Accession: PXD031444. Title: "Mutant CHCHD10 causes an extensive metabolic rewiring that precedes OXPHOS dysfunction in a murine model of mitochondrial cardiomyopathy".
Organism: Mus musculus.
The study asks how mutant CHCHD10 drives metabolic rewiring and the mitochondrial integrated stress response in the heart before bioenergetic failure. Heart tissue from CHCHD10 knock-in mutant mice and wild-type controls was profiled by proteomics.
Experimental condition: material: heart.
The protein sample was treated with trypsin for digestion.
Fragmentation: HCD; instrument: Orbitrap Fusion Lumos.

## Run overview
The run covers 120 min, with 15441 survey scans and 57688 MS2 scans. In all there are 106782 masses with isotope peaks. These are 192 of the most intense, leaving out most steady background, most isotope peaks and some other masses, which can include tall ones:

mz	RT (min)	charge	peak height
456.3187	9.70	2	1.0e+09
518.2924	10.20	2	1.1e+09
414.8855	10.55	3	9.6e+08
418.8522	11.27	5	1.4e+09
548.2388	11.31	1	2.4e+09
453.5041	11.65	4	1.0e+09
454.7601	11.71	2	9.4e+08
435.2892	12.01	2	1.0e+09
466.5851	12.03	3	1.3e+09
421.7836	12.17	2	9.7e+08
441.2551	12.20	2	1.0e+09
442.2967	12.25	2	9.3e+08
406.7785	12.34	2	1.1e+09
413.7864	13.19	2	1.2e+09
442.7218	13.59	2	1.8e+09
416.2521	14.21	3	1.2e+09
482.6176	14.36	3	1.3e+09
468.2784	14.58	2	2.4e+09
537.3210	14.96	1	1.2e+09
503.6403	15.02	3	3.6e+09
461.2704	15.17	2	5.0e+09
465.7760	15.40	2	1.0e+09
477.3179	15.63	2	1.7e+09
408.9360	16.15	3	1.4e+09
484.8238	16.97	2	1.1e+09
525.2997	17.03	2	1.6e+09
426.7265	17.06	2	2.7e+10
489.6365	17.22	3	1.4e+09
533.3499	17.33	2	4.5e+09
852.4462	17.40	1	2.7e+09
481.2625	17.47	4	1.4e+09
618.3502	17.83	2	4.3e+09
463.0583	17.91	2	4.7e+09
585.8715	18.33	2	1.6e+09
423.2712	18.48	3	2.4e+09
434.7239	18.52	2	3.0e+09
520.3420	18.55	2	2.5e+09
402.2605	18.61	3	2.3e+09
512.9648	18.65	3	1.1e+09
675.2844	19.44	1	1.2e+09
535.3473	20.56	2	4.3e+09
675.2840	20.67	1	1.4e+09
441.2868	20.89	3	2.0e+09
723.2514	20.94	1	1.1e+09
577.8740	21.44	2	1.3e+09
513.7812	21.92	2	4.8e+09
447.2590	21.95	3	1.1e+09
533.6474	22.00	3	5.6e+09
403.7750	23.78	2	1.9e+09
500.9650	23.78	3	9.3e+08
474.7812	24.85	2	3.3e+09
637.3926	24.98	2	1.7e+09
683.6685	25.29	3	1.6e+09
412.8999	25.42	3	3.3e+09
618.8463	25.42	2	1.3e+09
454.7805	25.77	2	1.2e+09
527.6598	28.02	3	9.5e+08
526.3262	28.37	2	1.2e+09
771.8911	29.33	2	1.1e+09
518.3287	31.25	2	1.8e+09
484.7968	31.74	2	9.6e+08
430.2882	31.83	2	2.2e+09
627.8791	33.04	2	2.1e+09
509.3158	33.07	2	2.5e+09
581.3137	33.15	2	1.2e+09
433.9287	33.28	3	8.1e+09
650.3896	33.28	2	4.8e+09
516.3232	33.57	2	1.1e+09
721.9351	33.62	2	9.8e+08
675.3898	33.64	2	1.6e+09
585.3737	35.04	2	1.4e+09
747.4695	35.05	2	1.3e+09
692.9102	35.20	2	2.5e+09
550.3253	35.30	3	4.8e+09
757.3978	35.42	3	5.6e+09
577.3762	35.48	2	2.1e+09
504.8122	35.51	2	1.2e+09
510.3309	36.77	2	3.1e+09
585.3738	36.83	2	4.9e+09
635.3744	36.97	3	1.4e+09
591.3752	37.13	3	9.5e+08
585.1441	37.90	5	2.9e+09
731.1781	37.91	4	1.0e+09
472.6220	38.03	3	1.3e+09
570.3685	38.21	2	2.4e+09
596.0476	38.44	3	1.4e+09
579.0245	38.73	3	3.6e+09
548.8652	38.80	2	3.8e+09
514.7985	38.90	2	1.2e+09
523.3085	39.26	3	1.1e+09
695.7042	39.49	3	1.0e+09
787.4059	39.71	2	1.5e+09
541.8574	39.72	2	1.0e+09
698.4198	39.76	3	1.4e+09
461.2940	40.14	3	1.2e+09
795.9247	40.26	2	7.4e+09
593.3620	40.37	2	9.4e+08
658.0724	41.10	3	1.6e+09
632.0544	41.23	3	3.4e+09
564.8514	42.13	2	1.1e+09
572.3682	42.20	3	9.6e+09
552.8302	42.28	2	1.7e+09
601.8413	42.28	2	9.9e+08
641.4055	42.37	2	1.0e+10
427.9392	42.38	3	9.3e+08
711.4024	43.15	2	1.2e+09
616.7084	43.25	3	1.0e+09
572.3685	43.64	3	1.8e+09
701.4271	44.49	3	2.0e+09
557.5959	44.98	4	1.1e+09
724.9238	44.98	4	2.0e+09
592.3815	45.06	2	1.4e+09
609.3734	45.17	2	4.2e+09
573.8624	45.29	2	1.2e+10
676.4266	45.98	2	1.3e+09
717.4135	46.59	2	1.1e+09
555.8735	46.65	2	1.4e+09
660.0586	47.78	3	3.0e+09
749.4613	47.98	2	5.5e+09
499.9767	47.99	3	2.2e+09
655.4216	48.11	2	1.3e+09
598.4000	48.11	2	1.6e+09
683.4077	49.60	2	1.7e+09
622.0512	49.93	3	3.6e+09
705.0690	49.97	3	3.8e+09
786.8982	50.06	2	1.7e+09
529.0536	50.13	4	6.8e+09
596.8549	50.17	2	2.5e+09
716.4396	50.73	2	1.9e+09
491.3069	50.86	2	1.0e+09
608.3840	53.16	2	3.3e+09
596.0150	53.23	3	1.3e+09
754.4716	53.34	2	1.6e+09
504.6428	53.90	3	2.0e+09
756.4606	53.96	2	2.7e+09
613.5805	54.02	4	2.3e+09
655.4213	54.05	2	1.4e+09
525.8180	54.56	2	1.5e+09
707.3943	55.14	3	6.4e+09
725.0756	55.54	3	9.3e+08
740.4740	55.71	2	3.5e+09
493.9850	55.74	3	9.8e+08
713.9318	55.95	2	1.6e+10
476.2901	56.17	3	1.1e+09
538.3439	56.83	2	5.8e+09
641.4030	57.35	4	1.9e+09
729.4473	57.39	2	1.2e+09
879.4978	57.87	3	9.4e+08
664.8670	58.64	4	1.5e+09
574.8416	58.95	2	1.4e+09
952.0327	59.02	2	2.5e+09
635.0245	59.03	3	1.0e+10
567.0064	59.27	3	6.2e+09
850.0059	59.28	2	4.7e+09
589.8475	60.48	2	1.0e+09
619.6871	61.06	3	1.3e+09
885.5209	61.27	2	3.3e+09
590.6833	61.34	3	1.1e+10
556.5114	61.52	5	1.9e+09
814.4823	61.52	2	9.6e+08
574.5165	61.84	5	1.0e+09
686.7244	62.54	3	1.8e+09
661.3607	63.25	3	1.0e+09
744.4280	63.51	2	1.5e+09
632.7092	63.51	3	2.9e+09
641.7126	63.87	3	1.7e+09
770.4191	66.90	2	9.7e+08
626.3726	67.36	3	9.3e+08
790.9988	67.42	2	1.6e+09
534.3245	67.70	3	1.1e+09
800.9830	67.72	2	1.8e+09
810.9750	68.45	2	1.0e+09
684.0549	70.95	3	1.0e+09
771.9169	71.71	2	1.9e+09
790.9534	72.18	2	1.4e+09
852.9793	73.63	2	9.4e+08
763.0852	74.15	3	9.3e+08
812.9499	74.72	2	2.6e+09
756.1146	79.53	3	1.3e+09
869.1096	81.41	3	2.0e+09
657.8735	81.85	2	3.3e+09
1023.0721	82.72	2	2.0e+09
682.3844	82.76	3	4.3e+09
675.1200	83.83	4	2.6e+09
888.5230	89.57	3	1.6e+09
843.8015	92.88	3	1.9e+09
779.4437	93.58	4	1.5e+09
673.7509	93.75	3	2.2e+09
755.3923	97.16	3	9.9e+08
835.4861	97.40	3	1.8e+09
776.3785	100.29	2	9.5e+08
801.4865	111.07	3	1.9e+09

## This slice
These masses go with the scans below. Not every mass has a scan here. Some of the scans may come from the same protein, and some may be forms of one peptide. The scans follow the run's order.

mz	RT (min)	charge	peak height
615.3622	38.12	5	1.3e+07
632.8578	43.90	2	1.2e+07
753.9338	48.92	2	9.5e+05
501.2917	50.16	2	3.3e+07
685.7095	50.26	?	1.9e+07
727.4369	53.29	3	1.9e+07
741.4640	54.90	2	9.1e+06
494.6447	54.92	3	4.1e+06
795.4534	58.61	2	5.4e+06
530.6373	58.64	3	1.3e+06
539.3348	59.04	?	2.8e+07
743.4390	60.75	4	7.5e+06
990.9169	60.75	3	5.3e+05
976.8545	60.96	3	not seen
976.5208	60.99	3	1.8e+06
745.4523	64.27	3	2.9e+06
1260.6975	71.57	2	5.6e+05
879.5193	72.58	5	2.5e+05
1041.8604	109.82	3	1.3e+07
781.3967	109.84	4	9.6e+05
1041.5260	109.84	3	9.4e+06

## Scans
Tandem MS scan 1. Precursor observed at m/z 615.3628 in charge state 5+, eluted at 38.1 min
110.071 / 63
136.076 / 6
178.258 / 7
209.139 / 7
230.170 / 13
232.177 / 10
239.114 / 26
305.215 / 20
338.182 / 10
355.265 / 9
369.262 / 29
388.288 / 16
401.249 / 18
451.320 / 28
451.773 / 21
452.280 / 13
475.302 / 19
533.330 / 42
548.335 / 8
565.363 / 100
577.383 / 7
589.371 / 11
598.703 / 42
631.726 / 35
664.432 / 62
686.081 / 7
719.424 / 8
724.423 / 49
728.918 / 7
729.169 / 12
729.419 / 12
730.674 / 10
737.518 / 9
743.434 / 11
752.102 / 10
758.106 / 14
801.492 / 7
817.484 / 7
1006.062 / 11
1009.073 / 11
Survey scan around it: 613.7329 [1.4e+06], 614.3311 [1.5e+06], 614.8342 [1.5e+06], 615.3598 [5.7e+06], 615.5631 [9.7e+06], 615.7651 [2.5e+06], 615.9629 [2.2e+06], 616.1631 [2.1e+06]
Annotated peaks:
m/z 451.320: y1
m/z 565.363: y2
m/z 664.432: y3
m/z 801.492: y4
m/z 401.249: y4++
m/z 451.773: y5++
m/z 737.518: b1
m/z 369.262: b1++
m/z 475.302: b3++
m/z 533.330: b6+++
m/z 598.703: b8+++
m/z 631.726: b9+++
m/z 686.081: b10+++
m/z 724.423: b11+++
m/z 758.106: b12+++
m/z 548.335: y2-NH3
m/z 239.114: int. TH
m/z 338.182: int. THV
m/z 110.071: immonium H
m/z 136.076: immonium Y
m/z 305.215: cleaved tag
Peptide: [+304.2071]-K[+304.2071]PDSK[+304.2071]EPVVYDTHVNK[+304.2071] (confidence 99%)
From: Titin (Ttn, A2ASS6)

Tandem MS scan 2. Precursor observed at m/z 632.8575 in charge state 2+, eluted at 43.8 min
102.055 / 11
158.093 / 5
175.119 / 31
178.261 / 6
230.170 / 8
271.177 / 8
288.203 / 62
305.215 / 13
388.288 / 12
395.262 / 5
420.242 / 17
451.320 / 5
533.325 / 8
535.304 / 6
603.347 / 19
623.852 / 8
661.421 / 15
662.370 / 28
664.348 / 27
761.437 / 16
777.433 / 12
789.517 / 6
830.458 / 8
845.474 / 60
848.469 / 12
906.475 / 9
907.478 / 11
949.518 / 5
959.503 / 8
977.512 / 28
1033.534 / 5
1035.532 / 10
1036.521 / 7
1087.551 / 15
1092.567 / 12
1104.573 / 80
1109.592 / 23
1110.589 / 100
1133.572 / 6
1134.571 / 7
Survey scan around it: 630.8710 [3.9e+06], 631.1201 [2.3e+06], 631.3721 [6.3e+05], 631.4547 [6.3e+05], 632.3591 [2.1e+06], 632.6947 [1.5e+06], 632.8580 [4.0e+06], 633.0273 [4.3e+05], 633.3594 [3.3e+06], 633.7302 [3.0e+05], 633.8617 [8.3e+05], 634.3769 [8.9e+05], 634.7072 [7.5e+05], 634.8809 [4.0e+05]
Annotated peaks:
m/z 175.119: y1
m/z 288.203: y2
m/z 603.347: y5
m/z 845.474: y7
m/z 420.242: b1
m/z 533.325: b2
m/z 662.370: b3
m/z 761.437: b4
m/z 848.469: b5
m/z 977.512: b6
m/z 158.093: y1-NH3
m/z 271.177: y2-NH3
m/z 830.458: b5-H2O
m/z 959.503: b6-H2O
m/z 949.518: a6
m/z 623.852: prec-H2O++
m/z 102.055: immonium E
m/z 305.215: cleaved tag
Peptide: [+304.2071]-DLEVSEIR (confidence 99%)
From: Titin (Ttn, A2ASS6)

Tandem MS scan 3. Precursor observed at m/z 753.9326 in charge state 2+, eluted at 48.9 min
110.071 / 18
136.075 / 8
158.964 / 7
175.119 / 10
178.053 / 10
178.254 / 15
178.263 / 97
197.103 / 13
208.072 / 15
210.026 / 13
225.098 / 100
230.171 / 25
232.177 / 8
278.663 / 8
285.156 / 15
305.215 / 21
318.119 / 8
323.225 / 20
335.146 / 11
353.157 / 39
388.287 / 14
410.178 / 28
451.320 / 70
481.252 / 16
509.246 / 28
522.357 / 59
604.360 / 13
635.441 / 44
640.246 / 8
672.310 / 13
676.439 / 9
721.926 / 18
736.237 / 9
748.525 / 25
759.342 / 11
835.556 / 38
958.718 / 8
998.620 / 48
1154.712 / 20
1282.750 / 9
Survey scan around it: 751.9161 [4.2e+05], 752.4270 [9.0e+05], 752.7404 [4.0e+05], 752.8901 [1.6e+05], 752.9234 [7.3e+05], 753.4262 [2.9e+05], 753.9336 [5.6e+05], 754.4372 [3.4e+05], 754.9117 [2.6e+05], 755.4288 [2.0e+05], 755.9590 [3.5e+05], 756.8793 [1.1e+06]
Annotated peaks:
m/z 451.320: y1
m/z 522.357: y2
m/z 635.441: y3
m/z 748.525: y4
m/z 835.556: y5
m/z 998.620: y6
m/z 1154.712: y8
m/z 225.098: b2
m/z 353.157: b3
m/z 410.178: b4
m/z 509.246: b5
m/z 672.310: b6
m/z 759.342: b7
m/z 335.146: b3-H2O
m/z 197.103: a2
m/z 481.252: a5
m/z 285.156: int. QGV
m/z 110.071: immonium H
m/z 136.075: immonium Y
m/z 305.215: cleaved tag
Peptide: SHQGVYSLLAK[+304.2071] (confidence 99%)
From: Titin (Ttn, A2ASS6)

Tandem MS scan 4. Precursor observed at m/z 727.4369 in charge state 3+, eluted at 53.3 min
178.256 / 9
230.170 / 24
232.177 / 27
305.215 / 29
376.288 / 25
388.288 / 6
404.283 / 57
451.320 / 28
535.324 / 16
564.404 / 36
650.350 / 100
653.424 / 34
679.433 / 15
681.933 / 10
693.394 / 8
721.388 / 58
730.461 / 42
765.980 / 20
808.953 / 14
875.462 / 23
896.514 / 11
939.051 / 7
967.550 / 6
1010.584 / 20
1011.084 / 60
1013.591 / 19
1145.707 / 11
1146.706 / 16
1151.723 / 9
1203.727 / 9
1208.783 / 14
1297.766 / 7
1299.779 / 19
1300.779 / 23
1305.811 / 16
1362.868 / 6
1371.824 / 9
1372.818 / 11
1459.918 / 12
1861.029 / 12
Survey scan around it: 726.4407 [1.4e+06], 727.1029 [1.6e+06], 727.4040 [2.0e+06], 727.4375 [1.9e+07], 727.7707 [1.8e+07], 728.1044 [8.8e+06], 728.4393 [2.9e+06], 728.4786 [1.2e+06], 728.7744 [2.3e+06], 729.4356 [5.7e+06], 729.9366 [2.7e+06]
Annotated peaks:
m/z 451.320: y1
m/z 564.404: y2
m/z 679.433: y3
m/z 1208.783: y5
m/z 653.424: y6++
m/z 1362.868: y7
m/z 681.933: y7++
m/z 1459.918: y8
m/z 730.461: y8++
m/z 765.980: y9++
m/z 404.283: b1
m/z 535.324: b2
m/z 650.350: b3
m/z 721.388: b4
m/z 875.462: b6
m/z 808.953: b10++
m/z 376.288: a1
m/z 693.394: a4
m/z 896.514: int. PGPPK[+304.2071]D
m/z 305.215: cleaved tag
Peptide: [+304.2071]-VMDAPGPPK[+304.2071]DLK[+304.2071] (confidence 99%)
From: Titin (Ttn, A2ASS6)

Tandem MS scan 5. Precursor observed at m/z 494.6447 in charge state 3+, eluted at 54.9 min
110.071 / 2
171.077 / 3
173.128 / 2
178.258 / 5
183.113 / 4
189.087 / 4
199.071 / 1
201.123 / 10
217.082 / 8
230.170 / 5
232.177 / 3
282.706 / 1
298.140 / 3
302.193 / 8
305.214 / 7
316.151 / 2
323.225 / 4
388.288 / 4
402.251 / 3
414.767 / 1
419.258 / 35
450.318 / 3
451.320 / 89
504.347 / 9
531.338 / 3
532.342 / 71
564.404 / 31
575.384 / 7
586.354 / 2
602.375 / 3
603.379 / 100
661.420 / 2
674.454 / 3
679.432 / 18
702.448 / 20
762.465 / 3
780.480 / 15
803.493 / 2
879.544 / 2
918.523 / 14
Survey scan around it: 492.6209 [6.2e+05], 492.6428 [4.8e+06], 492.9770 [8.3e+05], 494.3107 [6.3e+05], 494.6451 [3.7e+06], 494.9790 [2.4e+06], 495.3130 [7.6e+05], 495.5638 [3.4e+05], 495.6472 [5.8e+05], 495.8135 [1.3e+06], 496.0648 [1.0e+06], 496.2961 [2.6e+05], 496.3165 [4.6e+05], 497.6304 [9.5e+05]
Annotated peaks:
m/z 451.320: y1
m/z 564.404: y2
m/z 282.706: y2++
m/z 679.432: y3
m/z 780.480: y4
m/z 879.544: y5
m/z 419.258: b1
m/z 532.342: b2
m/z 603.379: b3
m/z 702.448: b4
m/z 803.493: b5
m/z 918.523: b6
m/z 661.420: y3-H2O
m/z 762.465: y4-H2O
m/z 586.354: b3-NH3
m/z 504.347: a2
m/z 575.384: a3
m/z 674.454: a4
m/z 173.128: int. VT-CO
m/z 183.113: int. VT-H2O
m/z 189.087: int. TD-CO
m/z 199.071: int. TD-H2O
m/z 201.123: int. VT
m/z 217.082: int. TD
m/z 298.140: int. VTD-H2O
m/z 316.151: int. VTD
m/z 305.214: cleaved tag
Peptide: [+304.2071]-NLAVTDIK[+304.2071] (confidence 99%)
From: Titin (Ttn, A2ASS6)

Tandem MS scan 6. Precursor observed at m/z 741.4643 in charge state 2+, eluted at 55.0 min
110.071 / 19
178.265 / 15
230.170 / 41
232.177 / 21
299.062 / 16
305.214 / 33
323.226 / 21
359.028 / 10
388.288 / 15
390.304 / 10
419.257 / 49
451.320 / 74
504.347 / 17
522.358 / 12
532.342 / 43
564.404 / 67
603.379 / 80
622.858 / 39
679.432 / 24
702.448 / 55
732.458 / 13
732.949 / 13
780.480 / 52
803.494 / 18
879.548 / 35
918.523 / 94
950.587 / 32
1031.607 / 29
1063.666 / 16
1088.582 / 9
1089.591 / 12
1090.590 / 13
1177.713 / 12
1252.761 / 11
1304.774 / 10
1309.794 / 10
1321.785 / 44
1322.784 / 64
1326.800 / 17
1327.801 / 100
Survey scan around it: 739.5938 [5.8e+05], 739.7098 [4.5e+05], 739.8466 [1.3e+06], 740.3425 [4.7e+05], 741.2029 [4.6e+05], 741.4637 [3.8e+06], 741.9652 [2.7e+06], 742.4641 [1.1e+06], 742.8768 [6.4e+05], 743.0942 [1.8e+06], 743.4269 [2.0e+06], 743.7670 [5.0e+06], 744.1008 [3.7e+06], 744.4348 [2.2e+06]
The same neutral mass as scan 5, at another charge and at about the same time. The peaks in common include that scan's b4, b5, b6, y1, y2, y3, y4 and y5.
Annotated peaks:
m/z 451.320: y1
m/z 564.404: y2
m/z 679.432: y3
m/z 780.480: y4
m/z 879.548: y5
m/z 950.587: y6
m/z 1063.666: y7
m/z 419.257: b1
m/z 532.342: b2
m/z 603.379: b3
m/z 702.448: b4
m/z 803.494: b5
m/z 918.523: b6
m/z 1031.607: b7
m/z 504.347: a2
m/z 732.458: prec-H2O++
m/z 732.949: prec-NH3++
m/z 305.214: cleaved tag
Peptide: [+304.2071]-NLAVTDIK[+304.2071] (confidence 99%)
From: Titin (Ttn, A2ASS6)

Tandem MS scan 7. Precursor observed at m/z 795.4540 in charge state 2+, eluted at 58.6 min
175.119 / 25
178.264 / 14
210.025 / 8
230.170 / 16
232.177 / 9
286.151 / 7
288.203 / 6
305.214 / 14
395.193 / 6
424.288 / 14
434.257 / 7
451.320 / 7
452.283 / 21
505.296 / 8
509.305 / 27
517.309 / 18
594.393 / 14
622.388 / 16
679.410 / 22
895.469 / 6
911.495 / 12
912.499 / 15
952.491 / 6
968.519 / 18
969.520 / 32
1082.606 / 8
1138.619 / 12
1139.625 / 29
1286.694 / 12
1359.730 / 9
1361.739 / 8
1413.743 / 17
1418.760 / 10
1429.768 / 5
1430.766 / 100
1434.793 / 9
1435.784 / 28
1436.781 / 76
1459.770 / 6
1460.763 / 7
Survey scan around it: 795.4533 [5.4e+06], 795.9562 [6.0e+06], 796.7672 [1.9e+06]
Annotated peaks:
m/z 175.119: y1
m/z 517.309: y4
m/z 911.495: y8
m/z 968.519: y9
m/z 1138.619: y11
m/z 452.283: b1
m/z 509.305: b2
m/z 622.388: b3
m/z 679.410: b4
m/z 286.151: y2-NH3
m/z 424.288: a1
m/z 594.393: a3
m/z 395.193: int. PPAE
m/z 305.214: cleaved tag
Peptide: [+304.2071]-FGIGPPAETIQR (confidence 99%)
From: Titin (Ttn, A2ASS6)

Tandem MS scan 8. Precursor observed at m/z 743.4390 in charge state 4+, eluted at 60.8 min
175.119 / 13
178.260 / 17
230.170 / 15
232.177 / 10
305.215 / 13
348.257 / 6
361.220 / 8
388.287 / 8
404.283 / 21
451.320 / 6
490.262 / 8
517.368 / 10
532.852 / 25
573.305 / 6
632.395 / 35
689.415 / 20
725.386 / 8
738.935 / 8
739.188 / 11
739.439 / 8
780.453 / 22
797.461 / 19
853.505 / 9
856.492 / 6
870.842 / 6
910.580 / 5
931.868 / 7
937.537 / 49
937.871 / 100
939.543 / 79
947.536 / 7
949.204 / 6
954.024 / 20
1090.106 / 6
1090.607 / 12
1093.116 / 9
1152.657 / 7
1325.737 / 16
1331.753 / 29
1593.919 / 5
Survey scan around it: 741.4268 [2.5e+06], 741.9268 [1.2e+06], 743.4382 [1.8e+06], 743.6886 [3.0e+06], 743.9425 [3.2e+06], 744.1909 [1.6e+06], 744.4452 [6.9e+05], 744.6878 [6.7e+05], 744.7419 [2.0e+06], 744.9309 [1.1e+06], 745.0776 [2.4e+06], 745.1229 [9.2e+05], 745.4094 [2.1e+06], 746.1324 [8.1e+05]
Annotated peaks:
m/z 175.119: y1
m/z 361.220: y3
m/z 490.262: y4
m/z 1152.657: y7
m/z 1593.919: y11
m/z 797.461: y11++
m/z 954.024: y14++
m/z 780.453: y15+++
m/z 856.492: y17+++
m/z 404.283: b1
m/z 517.368: b2
m/z 632.395: b3
m/z 532.852: b4++
m/z 689.415: b7++
m/z 853.505: b10++
m/z 870.842: b15+++
m/z 738.935: prec-H2O++++
m/z 739.188: prec-NH3++++
m/z 305.215: cleaved tag
m/z 739.439: prec-NH3++++ isotope
Peptide: [+304.2071]-VIDK[+304.2071]PTDTLNITK[+304.2071]EEVSR (confidence 99%)
From: Titin (Ttn, A2ASS6)

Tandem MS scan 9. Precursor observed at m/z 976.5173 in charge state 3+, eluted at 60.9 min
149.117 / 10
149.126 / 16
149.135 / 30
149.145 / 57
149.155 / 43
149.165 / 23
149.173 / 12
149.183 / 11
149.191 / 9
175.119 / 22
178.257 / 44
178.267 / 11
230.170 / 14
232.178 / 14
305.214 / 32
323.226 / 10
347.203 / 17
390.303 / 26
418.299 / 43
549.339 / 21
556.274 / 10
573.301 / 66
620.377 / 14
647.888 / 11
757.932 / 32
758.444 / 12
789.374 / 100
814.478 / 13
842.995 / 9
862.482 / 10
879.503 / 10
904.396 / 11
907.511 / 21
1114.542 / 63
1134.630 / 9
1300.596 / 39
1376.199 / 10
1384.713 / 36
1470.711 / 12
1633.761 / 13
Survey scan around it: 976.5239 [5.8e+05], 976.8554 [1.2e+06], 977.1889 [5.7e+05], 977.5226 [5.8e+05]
Annotated peaks:
m/z 175.119: y1
m/z 347.203: y3
m/z 573.301: y5
m/z 789.374: y7
m/z 904.396: y8
m/z 1114.542: y10
m/z 1300.596: y12
m/z 1470.711: y14
m/z 1633.761: y15
m/z 418.299: b1
m/z 549.339: b2
m/z 620.377: b3
m/z 862.482: b5
m/z 647.888: b6++
m/z 757.932: b8++
m/z 814.478: b9++
m/z 842.995: b10++
m/z 907.511: b11++
m/z 556.274: y5-NH3
m/z 390.303: a1
m/z 305.214: cleaved tag
Peptide: [+304.2071]-IMAQNK[+304.2071]YGIGEPLDSEPETAR (confidence 99%)
From: Titin (Ttn, A2ASS6)

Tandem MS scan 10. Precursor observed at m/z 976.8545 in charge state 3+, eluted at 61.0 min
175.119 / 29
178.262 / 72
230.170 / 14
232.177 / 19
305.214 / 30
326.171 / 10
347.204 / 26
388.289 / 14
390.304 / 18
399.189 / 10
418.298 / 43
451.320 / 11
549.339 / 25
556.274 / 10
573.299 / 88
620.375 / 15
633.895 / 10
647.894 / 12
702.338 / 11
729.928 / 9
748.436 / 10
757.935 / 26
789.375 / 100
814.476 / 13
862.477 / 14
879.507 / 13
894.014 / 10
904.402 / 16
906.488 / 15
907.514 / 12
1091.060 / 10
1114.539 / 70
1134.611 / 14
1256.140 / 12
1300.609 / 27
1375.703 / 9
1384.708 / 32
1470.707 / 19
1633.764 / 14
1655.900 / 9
Annotated peaks:
m/z 175.119: y1
m/z 347.204: y3
m/z 573.299: y5
m/z 702.338: y6
m/z 789.375: y7
m/z 904.402: y8
m/z 1114.539: y10
m/z 1300.609: y12
m/z 1470.707: y14
m/z 1633.764: y15
m/z 418.298: b1
m/z 549.339: b2
m/z 620.375: b3
m/z 748.436: b4
m/z 862.477: b5
m/z 647.894: b6++
m/z 757.935: b8++
m/z 814.476: b9++
m/z 907.514: b11++
m/z 556.274: y5-NH3
m/z 390.304: a1
m/z 326.171: int. PLD
m/z 399.189: int. PETA
m/z 305.214: cleaved tag
Peptide: [+304.2071]-IMAQNK[+304.2071]YGIGEPLDSEPETAR via the M+1 peak (confidence 99%)
From: Titin (Ttn, A2ASS6)

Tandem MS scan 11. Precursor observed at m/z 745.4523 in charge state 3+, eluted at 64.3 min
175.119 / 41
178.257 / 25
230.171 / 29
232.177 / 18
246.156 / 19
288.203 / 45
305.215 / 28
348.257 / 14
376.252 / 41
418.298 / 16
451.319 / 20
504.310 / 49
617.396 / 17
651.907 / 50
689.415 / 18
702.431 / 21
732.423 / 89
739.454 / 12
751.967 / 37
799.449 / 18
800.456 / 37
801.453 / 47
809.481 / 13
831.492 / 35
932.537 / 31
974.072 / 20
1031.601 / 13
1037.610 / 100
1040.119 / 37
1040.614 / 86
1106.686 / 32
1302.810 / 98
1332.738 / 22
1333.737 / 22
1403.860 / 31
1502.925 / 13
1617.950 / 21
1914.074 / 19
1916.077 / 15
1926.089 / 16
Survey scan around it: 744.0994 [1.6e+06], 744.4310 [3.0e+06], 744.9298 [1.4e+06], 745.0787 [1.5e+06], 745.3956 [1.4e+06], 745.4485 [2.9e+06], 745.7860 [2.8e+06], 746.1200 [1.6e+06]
Annotated peaks:
m/z 175.119: y1
m/z 288.203: y2
m/z 1106.686: y7
m/z 1302.810: y9
m/z 651.907: y9++
m/z 1403.860: y10
m/z 702.431: y10++
m/z 1502.925: y11
m/z 751.967: y11++
m/z 1617.950: y12
m/z 809.481: y12++
m/z 376.252: b1
m/z 504.310: b2
m/z 617.396: b3
m/z 732.423: b4
m/z 831.492: b5
m/z 932.537: b6
m/z 974.072: b13++
m/z 348.257: a1
m/z 739.454: prec-H2O+++
m/z 305.215: cleaved tag
Peptide: [+304.2071]-AQIDVTPVGSK[+304.2071]LEIR (confidence 99%)
From: Titin (Ttn, A2ASS6)

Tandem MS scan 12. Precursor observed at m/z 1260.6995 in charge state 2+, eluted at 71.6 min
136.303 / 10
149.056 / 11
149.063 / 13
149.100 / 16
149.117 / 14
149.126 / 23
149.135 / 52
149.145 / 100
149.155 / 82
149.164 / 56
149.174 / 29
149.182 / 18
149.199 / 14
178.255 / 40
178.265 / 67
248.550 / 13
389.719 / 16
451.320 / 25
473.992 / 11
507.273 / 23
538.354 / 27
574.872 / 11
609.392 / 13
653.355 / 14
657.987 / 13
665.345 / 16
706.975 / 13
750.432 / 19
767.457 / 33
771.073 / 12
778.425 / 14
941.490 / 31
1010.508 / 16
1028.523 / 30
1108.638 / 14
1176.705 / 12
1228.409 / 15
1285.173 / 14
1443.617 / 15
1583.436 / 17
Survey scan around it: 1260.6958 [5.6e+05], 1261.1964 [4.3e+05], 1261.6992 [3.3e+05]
Annotated peaks:
m/z 451.320: y1
m/z 538.354: y2
m/z 609.392: y3
m/z 767.457: y5
m/z 1108.638: y8
m/z 507.273: b2
m/z 665.345: b4
m/z 778.425: b5
m/z 941.490: b6
m/z 1028.523: b7
m/z 750.432: y5-NH3
m/z 1010.508: b7-H2O
Peptide: [+304.2071]-SDTGLYSITAVNNLGTASK[+304.2071] (confidence 99%)
From: Titin (Ttn, A2ASS6)

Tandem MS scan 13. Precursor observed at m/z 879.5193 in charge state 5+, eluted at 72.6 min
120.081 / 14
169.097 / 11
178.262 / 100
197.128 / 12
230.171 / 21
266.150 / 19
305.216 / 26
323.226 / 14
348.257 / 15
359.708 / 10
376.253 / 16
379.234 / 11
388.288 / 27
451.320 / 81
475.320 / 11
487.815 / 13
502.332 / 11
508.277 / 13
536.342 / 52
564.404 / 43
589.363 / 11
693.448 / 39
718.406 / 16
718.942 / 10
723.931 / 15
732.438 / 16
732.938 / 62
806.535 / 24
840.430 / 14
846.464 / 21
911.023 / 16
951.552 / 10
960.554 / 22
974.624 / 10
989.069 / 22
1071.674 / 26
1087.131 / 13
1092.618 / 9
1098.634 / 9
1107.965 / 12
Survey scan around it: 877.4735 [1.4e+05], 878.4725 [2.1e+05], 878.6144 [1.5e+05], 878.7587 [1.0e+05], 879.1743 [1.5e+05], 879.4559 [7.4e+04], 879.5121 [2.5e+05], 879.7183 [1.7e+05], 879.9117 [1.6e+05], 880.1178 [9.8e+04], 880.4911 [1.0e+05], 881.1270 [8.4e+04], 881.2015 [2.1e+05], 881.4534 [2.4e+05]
Annotated peaks:
m/z 451.320: y1
m/z 564.404: y2
m/z 693.448: y3
m/z 806.535: y4
m/z 974.624: y6
m/z 487.815: y6++
m/z 1071.674: y7
m/z 536.342: y7++
m/z 376.253: b1
m/z 475.320: b2
m/z 589.363: b3
m/z 718.406: b4
m/z 846.464: b6
m/z 732.938: b9++
m/z 911.023: b13++
m/z 960.554: b14++
m/z 989.069: b15++
m/z 1087.131: b17++
m/z 1107.965: b24+++
m/z 723.931: b9-H2O++
m/z 951.552: b14-H2O++
m/z 348.257: a1
m/z 169.097: int. PA
m/z 197.128: int. PV
m/z 266.150: int. PPA
m/z 379.234: int. PPAI
m/z 508.277: int. PPAIE
m/z 305.216: cleaved tag
Peptide: [+304.2071]-AVNEAGVSK[+304.2071]PSATVGPVIVK[+304.2071]DQTC[+57.0215]PPAIELK[+304.2071] via the M+1 peak (confidence 90%)
From: Titin (Ttn, A2ASS6)

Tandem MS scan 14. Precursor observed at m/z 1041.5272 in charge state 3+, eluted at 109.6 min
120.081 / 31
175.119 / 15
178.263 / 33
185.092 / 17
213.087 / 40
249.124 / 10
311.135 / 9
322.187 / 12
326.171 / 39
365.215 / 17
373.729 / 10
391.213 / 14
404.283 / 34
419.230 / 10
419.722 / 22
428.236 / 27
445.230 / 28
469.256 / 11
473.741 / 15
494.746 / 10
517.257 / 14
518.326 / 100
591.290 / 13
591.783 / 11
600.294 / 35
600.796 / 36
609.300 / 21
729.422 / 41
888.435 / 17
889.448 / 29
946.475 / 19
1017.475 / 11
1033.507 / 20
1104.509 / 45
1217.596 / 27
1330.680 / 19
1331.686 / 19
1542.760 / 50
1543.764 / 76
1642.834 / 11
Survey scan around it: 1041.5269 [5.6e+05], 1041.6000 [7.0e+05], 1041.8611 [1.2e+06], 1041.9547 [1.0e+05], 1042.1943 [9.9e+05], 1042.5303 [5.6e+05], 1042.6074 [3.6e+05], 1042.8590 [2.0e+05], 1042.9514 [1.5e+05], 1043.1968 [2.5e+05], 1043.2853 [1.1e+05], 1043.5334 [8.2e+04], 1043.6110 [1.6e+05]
Annotated peaks:
m/z 175.119: y1
m/z 322.187: y2
m/z 469.256: y3
m/z 888.435: y6
m/z 1017.475: y7
m/z 1104.509: y8
m/z 1217.596: y9
m/z 609.300: y9++
m/z 1330.680: y10
m/z 1542.760: y12
m/z 404.283: b1
m/z 518.326: b2
m/z 729.422: b4
m/z 889.448: b5
m/z 946.475: b6
m/z 1033.507: b7
m/z 600.294: y9-H2O++
m/z 185.092: int. PD-CO
m/z 213.087: int. PD
m/z 249.124: int. TF
m/z 326.171: int. PDL
m/z 120.081: immonium F
m/z 600.796: y9-H2O++ isotope
m/z 1331.686: y10 isotope
m/z 1543.764: y12 isotope
Peptide: [+304.2071]-VNPNC[+57.0215]GSTTFVVPDLISEQQYFFR (confidence 99%)
From: Titin (Ttn, A2ASS6)

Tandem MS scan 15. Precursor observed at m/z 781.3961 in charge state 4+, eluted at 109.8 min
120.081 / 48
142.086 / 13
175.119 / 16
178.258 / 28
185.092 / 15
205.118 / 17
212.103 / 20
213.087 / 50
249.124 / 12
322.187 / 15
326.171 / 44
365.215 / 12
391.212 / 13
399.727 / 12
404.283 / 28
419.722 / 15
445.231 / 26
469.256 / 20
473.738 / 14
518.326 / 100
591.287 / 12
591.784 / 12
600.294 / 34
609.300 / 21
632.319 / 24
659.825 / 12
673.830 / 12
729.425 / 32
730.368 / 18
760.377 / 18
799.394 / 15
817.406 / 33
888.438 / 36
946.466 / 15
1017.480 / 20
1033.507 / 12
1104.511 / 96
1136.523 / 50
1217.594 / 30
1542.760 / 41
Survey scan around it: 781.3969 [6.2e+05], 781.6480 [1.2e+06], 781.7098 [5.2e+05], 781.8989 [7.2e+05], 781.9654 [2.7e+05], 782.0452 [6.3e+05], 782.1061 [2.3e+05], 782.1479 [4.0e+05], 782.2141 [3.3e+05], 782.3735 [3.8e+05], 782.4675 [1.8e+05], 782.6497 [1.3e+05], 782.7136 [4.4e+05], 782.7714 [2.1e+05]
The same neutral mass as scan 14, in a different charge state and at about the same time. Recurring here: scan 14's y2, y3, y6, y7, y8, y9, y9++ and y12.
Annotated peaks:
m/z 175.119: y1
m/z 322.187: y2
m/z 469.256: y3
m/z 632.319: y4
m/z 760.377: y5
m/z 888.438: y6
m/z 1017.480: y7
m/z 1104.511: y8
m/z 1217.594: y9
m/z 609.300: y9++
m/z 1542.760: y12
m/z 404.283: b1
m/z 518.326: b2
m/z 729.425: b4
m/z 946.466: b6
m/z 1033.507: b7
m/z 600.294: y9-H2O++
m/z 185.092: int. PD-CO
m/z 212.103: int. NP
m/z 213.087: int. PD
m/z 249.124: int. TF
m/z 326.171: int. PDL
m/z 120.081: immonium F
Peptide: [+304.2071]-VNPNC[+57.0215]GSTTFVVPDLISEQQYFFR (confidence 99%)
From: Titin (Ttn, A2ASS6)

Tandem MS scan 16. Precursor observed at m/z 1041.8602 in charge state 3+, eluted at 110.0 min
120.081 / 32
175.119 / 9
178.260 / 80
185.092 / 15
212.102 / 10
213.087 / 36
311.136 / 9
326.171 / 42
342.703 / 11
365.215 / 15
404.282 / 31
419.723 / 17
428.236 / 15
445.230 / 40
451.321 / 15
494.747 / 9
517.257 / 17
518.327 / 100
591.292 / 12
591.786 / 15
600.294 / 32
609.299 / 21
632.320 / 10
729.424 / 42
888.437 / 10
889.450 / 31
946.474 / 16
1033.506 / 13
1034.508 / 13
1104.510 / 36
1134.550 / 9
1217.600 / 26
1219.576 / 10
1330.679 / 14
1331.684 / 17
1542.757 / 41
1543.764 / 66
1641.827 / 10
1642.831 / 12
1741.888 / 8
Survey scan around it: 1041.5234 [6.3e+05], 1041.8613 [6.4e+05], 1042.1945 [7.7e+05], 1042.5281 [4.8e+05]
Annotated peaks:
m/z 175.119: y1
m/z 632.320: y4
m/z 888.437: y6
m/z 1104.510: y8
m/z 1217.600: y9
m/z 609.299: y9++
m/z 1330.679: y10
m/z 1542.757: y12
m/z 1641.827: y13
m/z 404.282: b1
m/z 518.327: b2
m/z 729.424: b4
m/z 889.450: b5
m/z 946.474: b6
m/z 1033.506: b7
m/z 1134.550: b8
m/z 600.294: y9-H2O++
m/z 185.092: int. PD-CO
m/z 212.102: int. NP
m/z 213.087: int. PD
m/z 326.171: int. PDL
m/z 120.081: immonium F
m/z 1034.508: b7 isotope
m/z 1331.684: y10 isotope
m/z 1543.764: y12 isotope
m/z 1642.831: y13 isotope
Peptide: [+304.2071]-VNPNC[+57.0215]GSTTFVVPDLISEQQYFFR via the M+1 peak (confidence 99%)
From: Titin (Ttn, A2ASS6)

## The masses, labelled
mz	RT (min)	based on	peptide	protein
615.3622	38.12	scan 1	[+304.2071]-K[+304.2071]PDSK[+304.2071]EPVVYDTHVNK[+304.2071]	Ttn
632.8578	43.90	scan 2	[+304.2071]-DLEVSEIR	Ttn
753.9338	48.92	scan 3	SHQGVYSLLAK[+304.2071]	Ttn
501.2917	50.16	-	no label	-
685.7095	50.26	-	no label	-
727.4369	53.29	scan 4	[+304.2071]-VMDAPGPPK[+304.2071]DLK[+304.2071]	Ttn
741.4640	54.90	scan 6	[+304.2071]-NLAVTDIK[+304.2071]	Ttn
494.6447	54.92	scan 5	[+304.2071]-NLAVTDIK[+304.2071]	Ttn
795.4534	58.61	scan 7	[+304.2071]-FGIGPPAETIQR	Ttn
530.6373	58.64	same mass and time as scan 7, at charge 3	[+304.2071]-FGIGPPAETIQR	Ttn
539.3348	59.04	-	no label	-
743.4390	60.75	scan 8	[+304.2071]-VIDK[+304.2071]PTDTLNITK[+304.2071]EEVSR	Ttn
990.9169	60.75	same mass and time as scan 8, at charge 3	[+304.2071]-VIDK[+304.2071]PTDTLNITK[+304.2071]EEVSR	Ttn
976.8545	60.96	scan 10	[+304.2071]-IMAQNK[+304.2071]YGIGEPLDSEPETAR via the M+1 peak	Ttn
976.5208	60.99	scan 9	[+304.2071]-IMAQNK[+304.2071]YGIGEPLDSEPETAR	Ttn
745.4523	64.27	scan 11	[+304.2071]-AQIDVTPVGSK[+304.2071]LEIR	Ttn
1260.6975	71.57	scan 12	[+304.2071]-SDTGLYSITAVNNLGTASK[+304.2071]	Ttn
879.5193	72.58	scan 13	[+304.2071]-AVNEAGVSK[+304.2071]PSATVGPVIVK[+304.2071]DQTC[+57.0215]PPAIELK[+304.2071] via the M+1 peak	Ttn
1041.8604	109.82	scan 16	[+304.2071]-VNPNC[+57.0215]GSTTFVVPDLISEQQYFFR via the M+1 peak	Ttn
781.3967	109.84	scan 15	[+304.2071]-VNPNC[+57.0215]GSTTFVVPDLISEQQYFFR	Ttn
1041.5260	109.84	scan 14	[+304.2071]-VNPNC[+57.0215]GSTTFVVPDLISEQQYFFR	Ttn

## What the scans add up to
- Scans 1, 2, 3, 4, 5, 6, 7, 8, 9, 10, 11, 12, 13, 14, 15 and 16: 12 peptides of Titin (Ttn, A2ASS6). These scans cover residues 17227-17244, 17292-17299, 17697-17708, 17750-17773, 17780-17791, 17882-17912, 17946-17961, 17978-17996, 18080-18100, 18377-18387, 19052-19066 and 19104-19111 of its 35213 residues.